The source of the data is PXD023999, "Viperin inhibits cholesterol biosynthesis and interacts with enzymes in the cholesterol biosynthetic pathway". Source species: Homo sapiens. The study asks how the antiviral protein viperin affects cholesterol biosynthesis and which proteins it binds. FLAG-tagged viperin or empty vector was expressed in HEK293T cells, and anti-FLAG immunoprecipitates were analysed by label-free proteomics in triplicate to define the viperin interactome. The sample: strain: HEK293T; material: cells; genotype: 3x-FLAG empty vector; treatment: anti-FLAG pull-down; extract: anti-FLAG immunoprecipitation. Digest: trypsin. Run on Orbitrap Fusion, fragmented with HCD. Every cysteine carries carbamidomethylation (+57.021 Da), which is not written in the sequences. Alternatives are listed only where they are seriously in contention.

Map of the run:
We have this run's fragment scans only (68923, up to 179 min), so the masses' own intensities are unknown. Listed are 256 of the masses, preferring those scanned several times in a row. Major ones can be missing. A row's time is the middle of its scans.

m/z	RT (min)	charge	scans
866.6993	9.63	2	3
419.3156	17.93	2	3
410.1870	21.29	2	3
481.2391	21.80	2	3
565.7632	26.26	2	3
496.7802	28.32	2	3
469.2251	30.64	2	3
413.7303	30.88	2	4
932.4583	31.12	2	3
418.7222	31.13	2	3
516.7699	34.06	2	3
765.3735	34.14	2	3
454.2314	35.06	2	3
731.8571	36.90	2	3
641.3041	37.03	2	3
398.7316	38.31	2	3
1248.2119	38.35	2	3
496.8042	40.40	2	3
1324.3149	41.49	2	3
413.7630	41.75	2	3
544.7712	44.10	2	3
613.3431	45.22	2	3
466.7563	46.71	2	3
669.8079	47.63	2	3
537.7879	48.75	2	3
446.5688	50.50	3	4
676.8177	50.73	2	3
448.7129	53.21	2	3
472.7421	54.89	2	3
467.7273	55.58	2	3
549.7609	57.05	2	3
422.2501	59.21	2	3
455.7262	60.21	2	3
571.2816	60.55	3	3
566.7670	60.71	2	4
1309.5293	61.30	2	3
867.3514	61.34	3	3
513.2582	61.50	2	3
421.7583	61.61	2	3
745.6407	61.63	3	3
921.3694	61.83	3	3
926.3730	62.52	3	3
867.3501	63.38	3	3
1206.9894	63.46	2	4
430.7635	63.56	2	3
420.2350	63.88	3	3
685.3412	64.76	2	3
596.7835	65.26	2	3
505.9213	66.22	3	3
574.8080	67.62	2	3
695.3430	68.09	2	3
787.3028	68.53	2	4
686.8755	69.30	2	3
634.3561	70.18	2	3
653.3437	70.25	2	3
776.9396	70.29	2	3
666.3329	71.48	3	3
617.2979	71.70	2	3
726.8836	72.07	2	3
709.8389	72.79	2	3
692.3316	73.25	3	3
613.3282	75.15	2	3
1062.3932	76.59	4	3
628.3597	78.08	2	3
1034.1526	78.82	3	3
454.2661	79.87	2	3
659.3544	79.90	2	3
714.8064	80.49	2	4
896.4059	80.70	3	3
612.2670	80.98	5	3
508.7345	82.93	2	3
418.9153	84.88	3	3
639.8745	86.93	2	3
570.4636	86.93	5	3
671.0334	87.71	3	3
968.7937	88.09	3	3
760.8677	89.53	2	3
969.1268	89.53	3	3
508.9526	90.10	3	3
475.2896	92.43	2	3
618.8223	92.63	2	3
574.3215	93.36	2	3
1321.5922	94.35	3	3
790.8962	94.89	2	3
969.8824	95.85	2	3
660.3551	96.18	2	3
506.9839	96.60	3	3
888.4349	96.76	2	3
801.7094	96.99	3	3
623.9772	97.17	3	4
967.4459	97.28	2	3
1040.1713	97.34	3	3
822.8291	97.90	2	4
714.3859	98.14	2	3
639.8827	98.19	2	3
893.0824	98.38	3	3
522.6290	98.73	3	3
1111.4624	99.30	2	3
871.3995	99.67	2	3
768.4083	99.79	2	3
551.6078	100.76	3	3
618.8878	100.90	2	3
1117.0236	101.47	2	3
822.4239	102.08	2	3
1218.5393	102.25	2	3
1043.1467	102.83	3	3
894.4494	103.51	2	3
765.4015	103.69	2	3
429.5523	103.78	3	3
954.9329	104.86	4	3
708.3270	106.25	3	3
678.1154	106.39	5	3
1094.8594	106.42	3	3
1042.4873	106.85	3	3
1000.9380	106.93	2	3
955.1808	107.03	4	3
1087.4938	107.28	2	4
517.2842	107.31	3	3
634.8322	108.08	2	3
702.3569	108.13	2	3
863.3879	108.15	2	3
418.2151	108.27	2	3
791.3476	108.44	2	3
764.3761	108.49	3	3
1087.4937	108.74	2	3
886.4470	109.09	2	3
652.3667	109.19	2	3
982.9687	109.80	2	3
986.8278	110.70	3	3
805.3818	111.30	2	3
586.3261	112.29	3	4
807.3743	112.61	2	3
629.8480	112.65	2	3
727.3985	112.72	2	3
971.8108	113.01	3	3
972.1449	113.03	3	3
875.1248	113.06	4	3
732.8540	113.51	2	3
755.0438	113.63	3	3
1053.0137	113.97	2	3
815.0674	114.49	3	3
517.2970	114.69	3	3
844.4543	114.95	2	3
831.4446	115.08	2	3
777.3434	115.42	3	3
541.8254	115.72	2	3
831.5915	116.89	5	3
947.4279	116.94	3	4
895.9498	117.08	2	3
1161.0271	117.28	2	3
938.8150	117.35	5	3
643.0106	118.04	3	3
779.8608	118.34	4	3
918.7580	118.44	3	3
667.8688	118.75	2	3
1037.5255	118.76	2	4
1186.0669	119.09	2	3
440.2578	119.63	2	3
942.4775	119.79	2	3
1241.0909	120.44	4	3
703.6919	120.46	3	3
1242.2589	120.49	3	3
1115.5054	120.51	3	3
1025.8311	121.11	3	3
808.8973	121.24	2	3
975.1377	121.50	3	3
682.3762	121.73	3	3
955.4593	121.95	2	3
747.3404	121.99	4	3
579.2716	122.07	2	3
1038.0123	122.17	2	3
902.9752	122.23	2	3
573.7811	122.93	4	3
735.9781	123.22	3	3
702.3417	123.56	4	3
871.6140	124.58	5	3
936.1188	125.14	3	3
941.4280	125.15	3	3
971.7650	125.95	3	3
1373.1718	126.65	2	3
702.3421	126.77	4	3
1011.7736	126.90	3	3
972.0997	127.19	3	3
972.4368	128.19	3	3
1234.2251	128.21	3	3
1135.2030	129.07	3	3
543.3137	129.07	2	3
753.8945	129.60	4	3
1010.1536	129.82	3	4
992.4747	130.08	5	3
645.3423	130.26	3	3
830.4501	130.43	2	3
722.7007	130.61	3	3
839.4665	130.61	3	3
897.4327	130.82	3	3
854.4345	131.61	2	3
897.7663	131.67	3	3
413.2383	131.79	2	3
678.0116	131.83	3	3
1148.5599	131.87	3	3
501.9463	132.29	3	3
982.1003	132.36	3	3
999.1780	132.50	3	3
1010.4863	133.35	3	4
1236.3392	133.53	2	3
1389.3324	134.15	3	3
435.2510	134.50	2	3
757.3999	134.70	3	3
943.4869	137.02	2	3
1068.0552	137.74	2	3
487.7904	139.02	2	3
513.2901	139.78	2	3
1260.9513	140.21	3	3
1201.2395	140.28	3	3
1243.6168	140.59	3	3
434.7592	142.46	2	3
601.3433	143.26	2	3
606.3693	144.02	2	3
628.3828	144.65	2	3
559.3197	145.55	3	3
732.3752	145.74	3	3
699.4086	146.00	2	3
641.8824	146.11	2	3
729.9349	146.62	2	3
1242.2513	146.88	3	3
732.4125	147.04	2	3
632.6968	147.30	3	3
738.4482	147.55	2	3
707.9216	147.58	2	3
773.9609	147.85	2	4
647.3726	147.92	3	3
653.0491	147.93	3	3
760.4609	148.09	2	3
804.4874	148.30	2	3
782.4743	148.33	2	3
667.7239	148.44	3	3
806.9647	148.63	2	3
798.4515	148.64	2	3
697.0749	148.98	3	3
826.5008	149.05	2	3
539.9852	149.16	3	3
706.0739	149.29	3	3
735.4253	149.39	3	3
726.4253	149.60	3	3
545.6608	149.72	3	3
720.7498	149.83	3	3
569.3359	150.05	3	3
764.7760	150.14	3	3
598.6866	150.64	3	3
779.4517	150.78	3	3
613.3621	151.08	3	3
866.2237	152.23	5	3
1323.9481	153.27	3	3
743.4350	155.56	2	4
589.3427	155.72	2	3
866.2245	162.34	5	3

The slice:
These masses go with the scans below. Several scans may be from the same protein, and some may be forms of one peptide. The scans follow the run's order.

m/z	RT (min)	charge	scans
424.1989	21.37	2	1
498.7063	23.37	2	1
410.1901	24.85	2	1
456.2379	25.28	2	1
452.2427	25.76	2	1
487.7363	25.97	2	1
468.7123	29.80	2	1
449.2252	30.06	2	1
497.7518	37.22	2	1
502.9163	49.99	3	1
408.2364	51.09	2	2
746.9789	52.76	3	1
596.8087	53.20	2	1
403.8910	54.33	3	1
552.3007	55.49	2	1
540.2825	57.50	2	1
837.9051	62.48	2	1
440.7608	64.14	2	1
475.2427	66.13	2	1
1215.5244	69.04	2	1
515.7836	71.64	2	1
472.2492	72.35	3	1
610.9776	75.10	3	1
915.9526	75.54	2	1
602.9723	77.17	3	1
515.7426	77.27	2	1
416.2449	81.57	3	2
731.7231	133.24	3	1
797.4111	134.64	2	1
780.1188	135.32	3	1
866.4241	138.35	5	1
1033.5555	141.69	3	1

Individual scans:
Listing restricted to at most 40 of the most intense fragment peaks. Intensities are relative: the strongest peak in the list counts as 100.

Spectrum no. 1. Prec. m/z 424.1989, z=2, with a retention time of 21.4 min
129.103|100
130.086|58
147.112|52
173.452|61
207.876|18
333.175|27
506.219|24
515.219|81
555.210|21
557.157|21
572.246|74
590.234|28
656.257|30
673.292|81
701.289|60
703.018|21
Fragment matches:
147.112  y1 +K
333.175  y3 +GE
515.219  b4
572.246  b5 +G
701.289  b6 +E
129.103  y1-18
130.086  y1-17
555.210  b5-17
673.292  a6
Top candidate: NREDGEK 85%

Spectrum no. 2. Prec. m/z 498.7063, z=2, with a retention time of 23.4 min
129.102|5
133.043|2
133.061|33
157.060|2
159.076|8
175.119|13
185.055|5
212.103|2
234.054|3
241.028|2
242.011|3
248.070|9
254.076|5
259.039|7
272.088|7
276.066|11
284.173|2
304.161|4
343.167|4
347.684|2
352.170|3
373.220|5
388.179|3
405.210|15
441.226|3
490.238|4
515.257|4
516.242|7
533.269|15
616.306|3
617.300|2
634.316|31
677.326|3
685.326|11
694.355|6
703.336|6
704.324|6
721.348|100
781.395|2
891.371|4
Fragment matches:
175.119  y1 +R
304.161  y2 +E
405.210  y3 +T
533.269  y4 +Q
634.316  y5 +T
721.348  y6 +S
276.066  b2 +DC
388.179  y3-17
515.257  y4-18
516.242  y4-17
616.306  y5-18
703.336  y6-18
704.324  y6-17
352.170  y6-18(2+)
248.070  a2
133.043  immonium C(cam)
Top candidate: DCSTQTER 99%

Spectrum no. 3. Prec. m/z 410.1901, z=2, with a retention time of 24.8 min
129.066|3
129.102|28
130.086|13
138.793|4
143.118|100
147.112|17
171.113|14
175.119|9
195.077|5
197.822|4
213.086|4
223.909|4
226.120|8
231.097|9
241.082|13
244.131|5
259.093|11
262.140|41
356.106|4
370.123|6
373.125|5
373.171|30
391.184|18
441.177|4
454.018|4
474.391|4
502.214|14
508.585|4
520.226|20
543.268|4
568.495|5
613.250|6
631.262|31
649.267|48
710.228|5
Fragment matches:
147.112  y1 +K
262.140  y2 +D
391.184  y3 +E
520.226  y4 +E
649.267  y5 +E
171.113  b2 +AV
129.102  y1-18
130.086  y1-17
244.131  y2-18
373.171  y3-18
502.214  y4-18
631.262  y5-18
143.118  a2
231.097  int. EE-28
241.082  int. EE-18
259.093  int. EE
Top candidate: AVEEEDK 99%

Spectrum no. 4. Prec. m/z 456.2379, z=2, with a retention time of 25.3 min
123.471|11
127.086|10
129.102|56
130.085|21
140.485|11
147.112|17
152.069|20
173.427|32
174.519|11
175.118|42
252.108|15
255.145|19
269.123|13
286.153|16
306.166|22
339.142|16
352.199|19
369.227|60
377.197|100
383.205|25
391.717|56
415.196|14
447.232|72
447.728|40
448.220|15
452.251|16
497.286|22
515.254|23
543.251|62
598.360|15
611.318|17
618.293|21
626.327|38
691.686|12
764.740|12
Fragment matches:
175.118  y1 +R
369.227  y3 +PP
497.286  y4 +Q
626.327  y5 +E
391.717  y6(2+) +R
286.153  b2 +ER
415.196  b3 +E
543.251  b4 +Q
255.145  y2-17
352.199  y3-17
383.205  y6-17(2+)
269.123  b2-17
447.232  p-18(2+)
447.728  p-17(2+)
Top candidate: EREQPPR 99%

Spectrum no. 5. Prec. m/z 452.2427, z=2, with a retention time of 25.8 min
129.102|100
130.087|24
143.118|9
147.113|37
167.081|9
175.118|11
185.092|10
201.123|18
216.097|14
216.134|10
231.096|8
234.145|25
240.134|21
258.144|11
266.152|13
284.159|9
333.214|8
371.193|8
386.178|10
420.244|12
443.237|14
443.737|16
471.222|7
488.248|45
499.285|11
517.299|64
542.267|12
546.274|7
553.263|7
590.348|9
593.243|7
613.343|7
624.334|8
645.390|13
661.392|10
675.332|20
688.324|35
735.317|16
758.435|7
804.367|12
Fragment matches:
147.113  y1 +K
234.145  y2 +S
333.214  y3 +V
420.244  y4 +S
517.299  y5 +P
645.390  y6 +K
129.102  y1-18
130.087  y1-17
216.134  y2-18
499.285  y5-18
553.263  b5-18
231.096  a2
443.237  p-18(2+)
266.152  int. PSV-18
284.159  int. PSV
371.193  int. PSVS
Top candidate: EEKPSVSK 99%

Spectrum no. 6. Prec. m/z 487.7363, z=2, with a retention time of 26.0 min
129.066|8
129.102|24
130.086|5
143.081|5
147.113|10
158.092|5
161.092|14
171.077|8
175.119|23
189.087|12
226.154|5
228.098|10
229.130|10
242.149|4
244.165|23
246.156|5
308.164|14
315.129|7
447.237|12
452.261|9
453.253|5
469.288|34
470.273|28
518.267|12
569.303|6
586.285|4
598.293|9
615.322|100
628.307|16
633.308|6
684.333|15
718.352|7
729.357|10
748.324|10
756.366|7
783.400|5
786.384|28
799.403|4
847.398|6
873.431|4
Fragment matches:
175.119  y1 +R
246.156  y2 +A
518.267  y5 +ANS
615.322  y6 +P
308.164  y6(2+)
729.357  y7 +N
786.384  y8 +G
189.087  b2 +TS
158.092  y1-17
229.130  y2-17
598.293  y6-17
171.077  b2-18
228.098  b3-18
161.092  a2
Top candidate: TSGNPANSAR 99%

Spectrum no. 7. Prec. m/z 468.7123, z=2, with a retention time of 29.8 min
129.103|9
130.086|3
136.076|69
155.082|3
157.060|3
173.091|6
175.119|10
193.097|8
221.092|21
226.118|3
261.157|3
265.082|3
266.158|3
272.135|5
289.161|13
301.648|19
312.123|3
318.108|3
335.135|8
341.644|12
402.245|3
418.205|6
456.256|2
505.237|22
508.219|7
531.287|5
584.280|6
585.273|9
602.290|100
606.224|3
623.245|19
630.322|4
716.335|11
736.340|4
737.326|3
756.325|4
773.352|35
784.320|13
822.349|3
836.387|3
Fragment matches:
175.119  y1 +R
289.161  y2 +N
418.205  y3 +E
505.237  y4 +S
602.290  y5 +P
301.648  y5(2+)
716.335  y6 +N
773.352  y7 +G
221.092  b2 +YG
335.135  b3 +N
272.135  y2-17
584.280  y5-18
756.325  y7-17
318.108  b3-17
193.097  a2
136.076  immonium Y
Top candidate: YGNPSENR 99%

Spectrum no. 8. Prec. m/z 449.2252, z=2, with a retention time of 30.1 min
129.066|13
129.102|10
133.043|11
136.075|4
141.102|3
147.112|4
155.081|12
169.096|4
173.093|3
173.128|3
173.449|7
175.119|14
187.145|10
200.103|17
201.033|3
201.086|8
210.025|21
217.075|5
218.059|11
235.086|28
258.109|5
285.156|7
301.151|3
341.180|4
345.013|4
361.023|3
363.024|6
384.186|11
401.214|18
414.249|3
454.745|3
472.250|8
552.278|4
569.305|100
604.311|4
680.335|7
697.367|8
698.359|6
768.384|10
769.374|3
Fragment matches:
175.119  y1 +R
472.250  y4 +PEA
569.305  y5 +P
285.156  y5(2+)
697.367  y7 +AG
201.086  b2 +EA
552.278  y5-17
680.335  y7-17
173.093  a2
200.103  int. AAG
Top candidate: EAAGPPEAR 65%

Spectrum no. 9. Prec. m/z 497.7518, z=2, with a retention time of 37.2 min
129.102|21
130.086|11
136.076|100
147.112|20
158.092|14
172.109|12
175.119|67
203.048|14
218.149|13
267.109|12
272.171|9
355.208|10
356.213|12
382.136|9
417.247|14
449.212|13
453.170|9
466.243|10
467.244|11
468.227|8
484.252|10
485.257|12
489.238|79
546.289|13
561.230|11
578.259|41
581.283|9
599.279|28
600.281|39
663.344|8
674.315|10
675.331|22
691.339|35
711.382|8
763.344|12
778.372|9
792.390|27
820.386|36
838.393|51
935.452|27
Fragment matches:
175.119  y1 +R
417.247  y3 +LE
546.289  y4 +E
675.331  y5 +E
838.393  y6 +Y
449.212  b3 +RYE
578.259  b4 +E
691.339  b5 +L
820.386  b6 +E
158.092  y1-17
561.230  b4-17
674.315  b5-17
663.344  a5
792.390  a6
489.238  p-17(2+)
136.076  immonium Y
Top candidate: RYEELER 90%

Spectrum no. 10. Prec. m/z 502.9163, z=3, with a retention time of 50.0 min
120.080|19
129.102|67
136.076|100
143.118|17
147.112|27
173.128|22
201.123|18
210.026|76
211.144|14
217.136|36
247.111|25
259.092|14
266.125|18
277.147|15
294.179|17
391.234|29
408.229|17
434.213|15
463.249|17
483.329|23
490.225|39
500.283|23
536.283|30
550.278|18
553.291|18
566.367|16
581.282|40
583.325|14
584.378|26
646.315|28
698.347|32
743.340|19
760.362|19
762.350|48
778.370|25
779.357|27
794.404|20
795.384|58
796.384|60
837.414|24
Fragment matches:
147.112  y1 +K
463.249  y4 +TSQ
550.278  y5 +S
266.125  b3 +AGH
434.213  b5 +PA
581.282  b6 +F
129.102  y1-18
120.080  immonium F
136.076  immonium Y
Top candidate: AGHPAFVNYSTSQK 95%

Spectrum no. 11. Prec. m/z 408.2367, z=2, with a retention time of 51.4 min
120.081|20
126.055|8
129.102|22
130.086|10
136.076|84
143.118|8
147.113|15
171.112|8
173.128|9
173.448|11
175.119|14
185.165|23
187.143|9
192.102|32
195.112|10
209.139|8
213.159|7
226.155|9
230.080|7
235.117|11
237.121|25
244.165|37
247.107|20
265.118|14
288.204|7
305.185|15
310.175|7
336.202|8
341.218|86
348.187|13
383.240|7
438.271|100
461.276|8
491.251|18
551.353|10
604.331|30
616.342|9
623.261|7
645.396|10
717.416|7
Fragment matches:
147.113  y1 +K
244.165  y2 +P
341.218  y3 +P
438.271  y4 +P
551.353  y5 +I
265.118  b2 +YT
129.102  y1-18
130.086  y1-17
226.155  y2-18
247.107  b2-18
237.121  a2
195.112  int. PP
136.076  immonium Y
Top candidate: YTIPPPK 99%

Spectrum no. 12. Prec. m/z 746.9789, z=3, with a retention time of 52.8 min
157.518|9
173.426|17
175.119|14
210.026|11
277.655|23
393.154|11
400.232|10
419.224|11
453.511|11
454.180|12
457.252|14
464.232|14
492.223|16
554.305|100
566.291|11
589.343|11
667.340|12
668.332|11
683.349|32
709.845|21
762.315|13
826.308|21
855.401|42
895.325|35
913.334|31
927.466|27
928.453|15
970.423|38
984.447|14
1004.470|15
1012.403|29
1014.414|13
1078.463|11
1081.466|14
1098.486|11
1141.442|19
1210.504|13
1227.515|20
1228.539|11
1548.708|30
Fragment matches:
175.119  y1 +R
400.232  y3 +PQ
457.252  y4 +G
554.305  y5 +P
277.655  y5(2+)
683.349  y6 +E
855.401  y8 +GD
970.423  y9 +D
1098.486  y10 +Q
1227.515  y11 +E
826.308  b6
913.334  b7 +S
1012.403  b8 +V
1141.442  b9 +E
1081.466  y10-17
1210.504  y11-17
895.325  b7-18
Top candidate: M(ox)REDYDSVEQDGDEPGPQR 99%

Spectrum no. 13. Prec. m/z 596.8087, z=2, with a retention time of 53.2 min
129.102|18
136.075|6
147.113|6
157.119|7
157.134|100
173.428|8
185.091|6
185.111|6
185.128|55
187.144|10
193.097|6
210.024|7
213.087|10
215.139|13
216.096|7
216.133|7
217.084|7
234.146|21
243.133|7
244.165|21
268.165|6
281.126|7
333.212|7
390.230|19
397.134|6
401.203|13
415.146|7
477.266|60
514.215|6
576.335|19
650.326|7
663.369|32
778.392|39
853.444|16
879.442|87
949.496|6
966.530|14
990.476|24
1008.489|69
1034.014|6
Fragment matches:
147.113  y1 +K
234.146  y2 +S
333.212  y3 +V
390.230  y4 +G
477.266  y5 +S
576.335  y6 +V
663.369  y7 +S
778.392  y8 +D
879.442  y9 +T
1008.489  y10 +E
185.128  b2 +AL
129.102  y1-18
216.133  y2-18
990.476  y10-18
157.134  a2
215.139  int. LE-28
217.084  int. TD
243.133  int. LE
Top candidate: ALETDSVSGVSK 99%

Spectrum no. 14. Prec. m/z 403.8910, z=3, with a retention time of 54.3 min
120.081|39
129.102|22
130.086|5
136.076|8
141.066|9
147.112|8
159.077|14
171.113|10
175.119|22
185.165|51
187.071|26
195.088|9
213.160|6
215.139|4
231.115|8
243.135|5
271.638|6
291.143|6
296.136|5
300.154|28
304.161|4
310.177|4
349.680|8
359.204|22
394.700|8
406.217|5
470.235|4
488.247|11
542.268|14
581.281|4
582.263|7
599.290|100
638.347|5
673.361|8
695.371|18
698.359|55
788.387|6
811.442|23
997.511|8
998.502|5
Fragment matches:
175.119  y1 +R
304.161  y2 +E
542.268  y4 +HT
271.638  y4(2+)
599.290  y5 +G
698.359  y6 +V
349.680  y6(2+)
811.442  y7 +L
997.511  y9 +GE
213.160  b2 +VI
581.281  y5-18
582.263  y5-17
291.143  y5-18(2+)
185.165  a2
159.077  int. GE-28
171.113  int. IG
187.071  int. GE
195.088  int. GH
215.139  int. EL-28
243.135  int. EL
296.136  int. GHT
300.154  int. IGE
Top candidate: VIGELVGHTER 99%

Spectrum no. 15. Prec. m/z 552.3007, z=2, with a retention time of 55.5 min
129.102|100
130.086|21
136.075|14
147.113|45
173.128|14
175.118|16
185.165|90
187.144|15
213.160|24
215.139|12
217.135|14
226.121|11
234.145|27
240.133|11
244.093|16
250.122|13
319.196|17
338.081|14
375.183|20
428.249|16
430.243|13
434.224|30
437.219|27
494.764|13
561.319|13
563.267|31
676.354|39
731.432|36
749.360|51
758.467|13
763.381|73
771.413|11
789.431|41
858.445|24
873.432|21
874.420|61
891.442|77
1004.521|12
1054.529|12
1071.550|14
Fragment matches:
147.113  y1 +K
319.196  y3 +TA
434.224  y4 +D
563.267  y5 +E
676.354  y6 +L
763.381  y7 +S
891.442  y8 +Q
1004.521  y9 +I
213.160  b2 +VI
428.249  b4 +QS
129.102  y1-18
130.086  y1-17
873.432  y8-18
874.420  y8-17
437.219  y8-18(2+)
185.165  a2
Top candidate: VIQSLEDTAK 99%

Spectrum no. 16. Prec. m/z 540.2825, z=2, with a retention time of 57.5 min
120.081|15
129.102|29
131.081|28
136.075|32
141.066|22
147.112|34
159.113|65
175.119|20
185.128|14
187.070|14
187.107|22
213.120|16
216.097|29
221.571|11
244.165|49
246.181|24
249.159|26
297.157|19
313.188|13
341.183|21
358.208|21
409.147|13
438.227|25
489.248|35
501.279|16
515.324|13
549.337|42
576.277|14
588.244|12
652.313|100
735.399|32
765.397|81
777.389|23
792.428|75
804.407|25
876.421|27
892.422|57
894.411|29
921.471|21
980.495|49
Fragment matches:
147.112  y1 +K
244.165  y2 +P
358.208  y3 +N
489.248  y4 +M
652.313  y5 +Y
765.397  y6 +L
980.495  y8 +SQ
187.107  b2 +VS
129.102  y1-18
341.183  y3-17
876.421  y7-17
297.157  b3-18
159.113  a2
216.097  int. SQ
136.075  immonium Y
Top candidate: VSQLYMNPK 99%

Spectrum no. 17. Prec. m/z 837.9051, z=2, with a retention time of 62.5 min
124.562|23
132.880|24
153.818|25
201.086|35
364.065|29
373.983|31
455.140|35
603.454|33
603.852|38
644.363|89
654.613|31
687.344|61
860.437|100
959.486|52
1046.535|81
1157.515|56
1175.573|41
Fragment matches:
644.363  y6
860.437  y8 +SE
1046.535  y10 +SV
1175.573  y11 +E
687.344  y13(2+) +PT
201.086  b2 +AE
Top candidate: AETPTESVSEPEVATK 90%

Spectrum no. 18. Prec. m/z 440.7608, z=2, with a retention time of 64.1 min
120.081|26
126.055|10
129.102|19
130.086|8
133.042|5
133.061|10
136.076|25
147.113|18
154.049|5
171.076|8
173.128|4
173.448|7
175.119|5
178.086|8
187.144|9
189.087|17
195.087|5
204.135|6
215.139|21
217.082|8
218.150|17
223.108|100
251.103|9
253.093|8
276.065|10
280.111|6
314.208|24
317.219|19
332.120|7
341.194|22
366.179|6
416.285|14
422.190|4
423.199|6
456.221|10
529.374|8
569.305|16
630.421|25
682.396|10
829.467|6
Fragment matches:
147.113  y1 +K
218.150  y2 +A
317.219  y3 +V
416.285  y4 +V
529.374  y5 +L
630.421  y6 +T
251.103  b2 +SY
129.102  y1-18
130.086  y1-17
223.108  a2
187.144  int. TL-28
215.139  int. TL
314.208  int. TLV
136.076  immonium Y
Top candidate: SYTLVVAK 99%

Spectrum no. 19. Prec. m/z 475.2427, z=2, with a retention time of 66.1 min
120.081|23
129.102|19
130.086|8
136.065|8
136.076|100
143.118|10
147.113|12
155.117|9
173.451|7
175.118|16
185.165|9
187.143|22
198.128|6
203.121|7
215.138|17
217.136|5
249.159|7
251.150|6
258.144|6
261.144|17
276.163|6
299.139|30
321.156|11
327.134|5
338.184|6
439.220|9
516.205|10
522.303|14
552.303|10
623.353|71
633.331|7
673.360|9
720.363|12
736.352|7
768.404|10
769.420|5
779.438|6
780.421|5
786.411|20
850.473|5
Fragment matches:
175.118  y1 +R
338.184  y2 +Y
522.303  y4 +AL
623.353  y5 +T
786.411  y6 +Y
327.134  b2 +YY
321.156  y2-17
768.404  y6-18
299.139  a2
136.076  immonium Y
Top candidate: YYTALYR 99%

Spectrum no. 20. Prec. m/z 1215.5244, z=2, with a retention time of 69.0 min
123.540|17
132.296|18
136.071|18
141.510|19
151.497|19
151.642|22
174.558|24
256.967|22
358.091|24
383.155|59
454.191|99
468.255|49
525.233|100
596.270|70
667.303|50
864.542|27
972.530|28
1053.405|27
Fragment matches:
468.255  y4
383.155  b4
454.191  b5 +A
525.233  b6 +A
596.270  b7 +A
667.303  b8 +A
Top candidate: AQ(-nh3)EAAAAAADGPPAADGEDGQDPHSK 35%

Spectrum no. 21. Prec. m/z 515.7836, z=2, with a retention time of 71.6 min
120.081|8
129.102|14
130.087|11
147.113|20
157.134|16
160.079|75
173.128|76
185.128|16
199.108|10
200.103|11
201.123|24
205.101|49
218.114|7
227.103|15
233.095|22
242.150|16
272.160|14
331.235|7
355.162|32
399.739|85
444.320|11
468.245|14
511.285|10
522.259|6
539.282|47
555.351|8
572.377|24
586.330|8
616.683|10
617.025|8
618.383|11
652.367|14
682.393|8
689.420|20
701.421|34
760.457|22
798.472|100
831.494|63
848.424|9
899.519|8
Fragment matches:
147.113  y1 +K
331.235  y3 +AI
444.320  y4 +L
572.377  y5 +Q
701.421  y6 +E
798.472  y7 +P
399.739  y7(2+)
899.519  y8 +T
233.095  b2 +MT
129.102  y1-18
130.087  y1-17
555.351  y5-17
205.101  a2
355.162  int. PEQ
468.245  int. PEQL
539.282  int. PEQLA
652.367  int. PEQLAI
Top candidate: MTPEQLAIK 99%
Probably mixed in: SIAAATSALVK, charge 2, m/z 516.31; its peaks: b2 201.123, b3 272.160, y6 618.383, y7 689.420, y8 760.457, y9 831.494

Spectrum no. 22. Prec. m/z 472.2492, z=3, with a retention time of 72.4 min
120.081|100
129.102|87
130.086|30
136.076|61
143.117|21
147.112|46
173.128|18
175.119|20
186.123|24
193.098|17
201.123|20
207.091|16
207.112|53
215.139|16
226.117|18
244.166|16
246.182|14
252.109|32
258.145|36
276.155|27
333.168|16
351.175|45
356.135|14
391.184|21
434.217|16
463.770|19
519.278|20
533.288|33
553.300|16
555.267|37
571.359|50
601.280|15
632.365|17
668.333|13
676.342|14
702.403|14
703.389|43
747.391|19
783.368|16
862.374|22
Fragment matches:
147.112  y1 +K
276.155  y2 +E
391.184  y3 +D
519.278  y4 +K
632.365  y5 +L
747.391  y6 +D
252.109  b2 +HN
351.175  b3 +V
555.267  b5 +FG
783.368  b7 +LD
129.102  y1-18
130.086  y1-17
258.145  y2-18
333.168  b3-18
120.081  immonium F
Top candidate: HNVFGLDLKDEK 99%

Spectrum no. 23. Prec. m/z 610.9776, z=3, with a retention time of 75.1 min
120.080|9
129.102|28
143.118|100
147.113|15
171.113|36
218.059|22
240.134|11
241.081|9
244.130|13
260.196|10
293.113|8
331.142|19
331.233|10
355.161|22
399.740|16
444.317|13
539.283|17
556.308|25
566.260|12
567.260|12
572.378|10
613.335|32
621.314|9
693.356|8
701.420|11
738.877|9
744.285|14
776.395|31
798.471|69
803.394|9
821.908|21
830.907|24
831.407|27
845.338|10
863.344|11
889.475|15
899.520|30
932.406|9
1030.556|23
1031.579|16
Relative to scan 21, the neutral mass is about 800.36 Da heavier. Recurring here: scan 21's y1, y3, y4, y5, y6, y7, y7(2+) and y8.
Fragment matches:
147.113  y1 +K
260.196  y2 +I
331.233  y3 +A
444.317  y4 +L
572.378  y5 +Q
701.420  y6 +E
798.471  y7 +P
399.740  y7(2+)
899.520  y8 +T
1030.556  y9 +M
830.907  y14(2+)
171.113  b2 +AV
932.406  b8
129.102  y1-18
693.356  y12-17(2+)
821.908  y14-18(2+)
143.118  a2
244.130  int. DK
355.161  int. PEQ
539.283  int. PEQLA
831.407  y14(2+) iso1
Top candidate: AVEEEDKMTPEQLAIK 99%
Probably mixed in: GCLLYGPPGTGK, charge 2, m/z 610.31; its peaks: b2 218.059, b3 331.142, y6 556.308, y8 776.395, y9 889.475

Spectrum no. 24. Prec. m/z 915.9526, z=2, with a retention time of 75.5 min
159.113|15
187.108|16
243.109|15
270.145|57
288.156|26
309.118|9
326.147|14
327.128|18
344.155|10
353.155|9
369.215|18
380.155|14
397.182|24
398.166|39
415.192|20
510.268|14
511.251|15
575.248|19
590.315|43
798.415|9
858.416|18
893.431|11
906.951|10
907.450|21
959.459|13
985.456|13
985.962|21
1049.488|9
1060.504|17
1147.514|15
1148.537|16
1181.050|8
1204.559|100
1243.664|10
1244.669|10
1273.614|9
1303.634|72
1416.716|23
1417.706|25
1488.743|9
Fragment matches:
858.416  y7
959.459  y8 +T
1060.504  y9 +T
1204.559  y11 +GS
1303.634  y12 +V
1416.716  y13 +I
243.109  b2 +QN
344.155  b3 +T
415.192  b4 +A
326.147  b3-18
327.128  b3-17
397.182  b4-18
398.166  b4-17
510.268  b5-18
511.251  b5-17
906.951  p-18(2+)
907.450  p-17(2+)
Top candidate: QNTAIVGSTTGSNYYVR 99%

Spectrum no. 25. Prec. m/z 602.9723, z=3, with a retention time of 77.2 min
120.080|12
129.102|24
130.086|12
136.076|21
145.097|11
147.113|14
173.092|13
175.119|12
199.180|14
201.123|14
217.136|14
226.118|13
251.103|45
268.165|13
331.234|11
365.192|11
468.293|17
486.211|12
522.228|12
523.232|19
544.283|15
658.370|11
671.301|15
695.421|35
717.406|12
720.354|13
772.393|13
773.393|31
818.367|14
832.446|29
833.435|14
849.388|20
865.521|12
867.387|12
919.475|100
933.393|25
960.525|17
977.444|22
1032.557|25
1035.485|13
Fragment matches:
147.113  y1 +K
331.234  y3 +LA
468.293  y4 +H
695.421  y6 +NI
865.521  y8 +GI
129.102  y1-18
130.086  y1-17
201.123  y2-17
251.103  a2
365.192  int. NIH
136.076  immonium Y
Top candidate: DYNKYEEGINIHLAK 90%

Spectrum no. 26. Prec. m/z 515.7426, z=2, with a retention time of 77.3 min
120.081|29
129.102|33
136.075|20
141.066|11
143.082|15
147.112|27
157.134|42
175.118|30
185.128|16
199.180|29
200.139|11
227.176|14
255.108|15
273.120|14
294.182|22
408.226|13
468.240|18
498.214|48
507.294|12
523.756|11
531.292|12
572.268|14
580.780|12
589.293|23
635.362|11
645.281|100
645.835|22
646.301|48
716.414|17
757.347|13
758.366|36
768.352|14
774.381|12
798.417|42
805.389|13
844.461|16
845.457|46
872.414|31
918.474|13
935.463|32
Fragment matches:
175.118  y1 +R
498.214  y3 +CY
645.281  y4 +F
758.366  y5 +L
872.414  y6 +N
273.120  b3 +GTN
141.066  b2-18
255.108  b3-18
120.081  immonium F
136.075  immonium Y
Top candidate: GTNLFCYR 99%

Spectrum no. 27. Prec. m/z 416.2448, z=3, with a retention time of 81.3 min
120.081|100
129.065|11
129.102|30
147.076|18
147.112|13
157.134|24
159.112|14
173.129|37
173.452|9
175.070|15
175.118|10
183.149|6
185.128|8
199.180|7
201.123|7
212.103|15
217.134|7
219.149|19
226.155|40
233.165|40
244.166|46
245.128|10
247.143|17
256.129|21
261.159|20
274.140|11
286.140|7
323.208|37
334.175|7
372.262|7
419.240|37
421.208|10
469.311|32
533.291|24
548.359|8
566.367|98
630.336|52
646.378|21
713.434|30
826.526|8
Fragment matches:
147.112  y1 +K
244.166  y2 +P
372.262  y3 +K
469.311  y4 +P
566.367  y5 +P
713.434  y6 +F
826.526  y7 +I
175.070  b2 +SS
274.140  b3 +V
421.208  b4 +F
129.102  y1-18
226.155  y2-18
256.129  b3-18
147.076  a2
217.134  int. FP-28
219.149  int. VF-28
233.165  int. FI-28
245.128  int. FP
247.143  int. VF
261.159  int. FI
323.208  int. PPK
334.175  int. SVF
120.081  immonium F
Top candidate: SSVFIFPPKPK 99%

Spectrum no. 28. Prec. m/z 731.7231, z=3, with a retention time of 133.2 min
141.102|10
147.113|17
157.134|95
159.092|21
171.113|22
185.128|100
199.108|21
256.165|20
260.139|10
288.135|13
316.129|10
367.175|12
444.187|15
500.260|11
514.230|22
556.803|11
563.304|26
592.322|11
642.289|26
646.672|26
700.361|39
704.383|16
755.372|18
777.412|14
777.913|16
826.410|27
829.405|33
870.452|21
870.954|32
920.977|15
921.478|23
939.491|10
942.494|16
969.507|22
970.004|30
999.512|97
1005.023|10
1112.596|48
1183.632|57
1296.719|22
Fragment matches:
147.113  y1 +K
563.304  y5
700.361  y6 +H
829.405  y7 +E
942.494  y8 +L
999.512  y9 +G
500.260  y9(2+)
1112.596  y10 +L
556.803  y10(2+)
1183.632  y11 +A
592.322  y11(2+)
1296.719  y12 +L
777.412  y14(2+) +EQ
870.452  y15(2+) +W
920.977  y16(2+) +T
969.507  y17(2+) +P
646.672  y17(3+)
1005.023  y18(2+) +A
185.128  b2 +AL
256.165  b3 +A
704.383  y13-17(2+)
157.134  a2
171.113  int. LG
199.108  int. PT
260.139  int. TW-28
288.135  int. TW
316.129  int. WE
444.187  int. WEQ
514.230  int. PTWE
642.289  int. PTWEQ
755.372  int. PTWEQL
159.092  immonium W
777.913  y14(2+) iso1
870.954  y15(2+) iso1
921.478  y16(2+) iso1
970.004  y17(2+) iso1
Top candidate: ALAPTWEQLALGLEHSETVK 99%

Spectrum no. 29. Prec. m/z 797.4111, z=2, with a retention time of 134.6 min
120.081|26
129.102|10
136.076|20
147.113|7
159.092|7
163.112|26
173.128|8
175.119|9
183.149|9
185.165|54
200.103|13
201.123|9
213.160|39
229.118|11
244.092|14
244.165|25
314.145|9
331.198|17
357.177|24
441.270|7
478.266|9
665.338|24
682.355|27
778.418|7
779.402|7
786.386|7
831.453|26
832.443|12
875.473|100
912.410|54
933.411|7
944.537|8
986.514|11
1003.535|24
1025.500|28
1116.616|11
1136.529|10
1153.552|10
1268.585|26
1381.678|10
Fragment matches:
147.113  y1 +K
244.165  y2 +P
331.198  y3 +S
478.266  y4 +F
682.355  y6 +GF
912.410  y8 +DN(deam)
1025.500  y9 +I
1153.552  y10 +Q
1268.585  y11 +D
213.160  b2 +LV
441.270  b4 +ID
129.102  y1-18
1136.529  y10-17
185.165  a2
201.123  int. ID-28
229.118  int. ID
244.092  int. DQ
357.177  int. IDQ
120.081  immonium F
Top candidate: LVIDQIDN(deam)GFFSPK 98%

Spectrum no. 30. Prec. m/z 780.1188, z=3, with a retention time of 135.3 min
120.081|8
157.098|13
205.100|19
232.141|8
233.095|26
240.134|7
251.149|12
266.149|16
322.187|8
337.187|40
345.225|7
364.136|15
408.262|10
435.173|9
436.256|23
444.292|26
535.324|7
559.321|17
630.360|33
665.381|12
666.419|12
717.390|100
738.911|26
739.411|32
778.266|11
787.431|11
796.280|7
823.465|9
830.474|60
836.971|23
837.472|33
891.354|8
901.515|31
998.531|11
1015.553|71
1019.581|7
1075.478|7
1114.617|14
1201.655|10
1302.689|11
Fragment matches:
666.419  y7
251.149  b2 +HL
322.187  b3 +A
823.465  b8
1019.581  b10 +PV
665.381  b14(2+)
738.911  b15(2+) +F
787.431  b16(2+) +P
836.971  b17(2+) +V
120.081  immonium F
739.411  b15(2+) iso1
837.472  b17(2+) iso1
Top candidate: HLAPPGLHPVPGGVFPVPPAAVVL 90%

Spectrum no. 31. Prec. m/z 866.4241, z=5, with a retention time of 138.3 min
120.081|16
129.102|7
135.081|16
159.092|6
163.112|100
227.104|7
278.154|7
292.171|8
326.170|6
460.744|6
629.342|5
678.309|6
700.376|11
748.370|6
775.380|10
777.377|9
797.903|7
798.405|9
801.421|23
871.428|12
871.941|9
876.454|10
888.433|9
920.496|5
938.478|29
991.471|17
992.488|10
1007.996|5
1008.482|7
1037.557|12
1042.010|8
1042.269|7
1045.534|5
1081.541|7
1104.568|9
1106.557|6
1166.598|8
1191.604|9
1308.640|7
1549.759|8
Fragment matches: none
Top candidate: no peptide assigned

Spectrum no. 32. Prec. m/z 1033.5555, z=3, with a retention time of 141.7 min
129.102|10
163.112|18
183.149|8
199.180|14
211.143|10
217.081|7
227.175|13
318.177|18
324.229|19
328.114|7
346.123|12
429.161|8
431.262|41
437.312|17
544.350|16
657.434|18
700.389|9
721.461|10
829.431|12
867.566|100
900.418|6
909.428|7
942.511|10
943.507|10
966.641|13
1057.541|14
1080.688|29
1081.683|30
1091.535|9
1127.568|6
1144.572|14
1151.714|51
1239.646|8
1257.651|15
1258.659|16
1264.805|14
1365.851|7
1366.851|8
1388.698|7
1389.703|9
Fragment matches:
318.177  y3 +GNK
431.262  y4 +L
544.350  y5 +I
657.434  y6 +L
867.566  y8 +PI
966.641  y9 +V
1080.688  y10 +N
1151.714  y11 +A
1264.805  y12 +I
1365.851  y13 +T
227.175  b2 +LL
700.389  b6
829.431  b7 +E
942.511  b8 +L
1057.541  b9 +D
1144.572  b10 +S
1257.651  b11 +L
1388.698  b12 +M
129.102  y1-18
1239.646  b11-18
909.428  b16-17(2+)
199.180  a2
183.149  int. PI-28
211.143  int. PI
217.081  int. ES
324.229  int. PIL
328.114  int. TDE-18
346.123  int. TDE
437.312  int. PILI
943.507  b8 iso1
1081.683  y10 iso1
1258.659  b11 iso1
1366.851  y13 iso1
1389.703  b12 iso1
Top candidate: LLESKEELDSLMTDETIANVPILILGNK 99%

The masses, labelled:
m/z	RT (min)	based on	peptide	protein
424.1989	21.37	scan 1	NREDGEK	SUZ12
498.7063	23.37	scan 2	DCSTQTER	AMOT
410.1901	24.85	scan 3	AVEEEDK	PSMD14
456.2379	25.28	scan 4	EREQPPR	NONO (or a close relative)
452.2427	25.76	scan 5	EEKPSVSK	EPB41L2
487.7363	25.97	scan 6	TSGNPANSAR	CLASP2
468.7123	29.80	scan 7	YGNPSENR	AMOT
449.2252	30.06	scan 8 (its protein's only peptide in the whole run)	EAAGPPEAR (uncertain)	CACNA1B, if the peptide is right (rests on one peptide)
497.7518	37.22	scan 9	RYEELER	-
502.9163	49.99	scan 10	AGHPAFVNYSTSQK	HNRNPL
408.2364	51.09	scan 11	YTIPPPK	-
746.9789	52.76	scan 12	M(ox)REDYDSVEQDGDEPGPQR	RBM8A
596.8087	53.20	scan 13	ALETDSVSGVSK	SUZ12
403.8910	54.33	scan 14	VIGELVGHTER	GEMIN5
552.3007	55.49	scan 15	VIQSLEDTAK	TBC1D9B
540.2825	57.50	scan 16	VSQLYMNPK	PYGL
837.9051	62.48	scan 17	AETPTESVSEPEVATK	LIG1
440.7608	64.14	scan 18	SYTLVVAK	EPB41L2
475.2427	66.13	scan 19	YYTALYR	CEBPZ
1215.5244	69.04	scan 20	AQ(-nh3)EAAAAAADGPPAADGEDGQDPHSK (only a guess)	TXNDC5, if the peptide is right
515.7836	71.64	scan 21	MTPEQLAIK	PSMD14
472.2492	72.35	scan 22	HNVFGLDLKDEK	DDX10
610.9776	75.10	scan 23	AVEEEDKMTPEQLAIK	PSMD14
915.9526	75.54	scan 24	QNTAIVGSTTGSNYYVR	PSMC4
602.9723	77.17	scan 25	DYNKYEEGINIHLAK	CSTF3
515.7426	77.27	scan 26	GTNLFCYR	RTKN
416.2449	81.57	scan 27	SSVFIFPPKPK	-
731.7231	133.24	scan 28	ALAPTWEQLALGLEHSETVK	TXNDC5
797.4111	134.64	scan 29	LVIDQIDN(deam)GFFSPK	PYGL
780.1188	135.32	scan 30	HLAPPGLHPVPGGVFPVPPAAVVL	CSTF3
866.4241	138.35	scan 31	unassigned	-
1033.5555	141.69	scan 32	LLESKEELDSLMTDETIANVPILILGNK	SAR1B

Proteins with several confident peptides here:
- Scans 1 and 13: 2 peptides of Polycomb protein SUZ12 (SUZ12, Q15022). These scans cover residues 287-293 and 721-732 of its 739 residues.
- Scans 2 and 7: 2 peptides of Angiomotin (AMOT, Q4VCS5). These scans cover residues 25-32 and 861-868 of its 1084 residues.
- Scans 3, 21 and 23: 3 peptides of 26S proteasome non-ATPase regulatory subunit 14 (PSMD14, O00487). These scans cover residues 258-273 of its 310 residues.
- Scans 5 and 18: 2 peptides of Band 4.1-like protein 2 (EPB41L2, O43491). These scans cover residues 87-94 and 145-152 of its 1005 residues.
- Scans 16 and 29: 2 peptides of Glycogen phosphorylase, liver form (PYGL, P06737). These scans cover residues 741-754 and 788-796 of its 847 residues.
- Scans 25 and 30: 2 peptides of Cleavage stimulation factor subunit 3 (CSTF3, Q12996). These scans cover residues 189-203 and 596-619 of its 717 residues.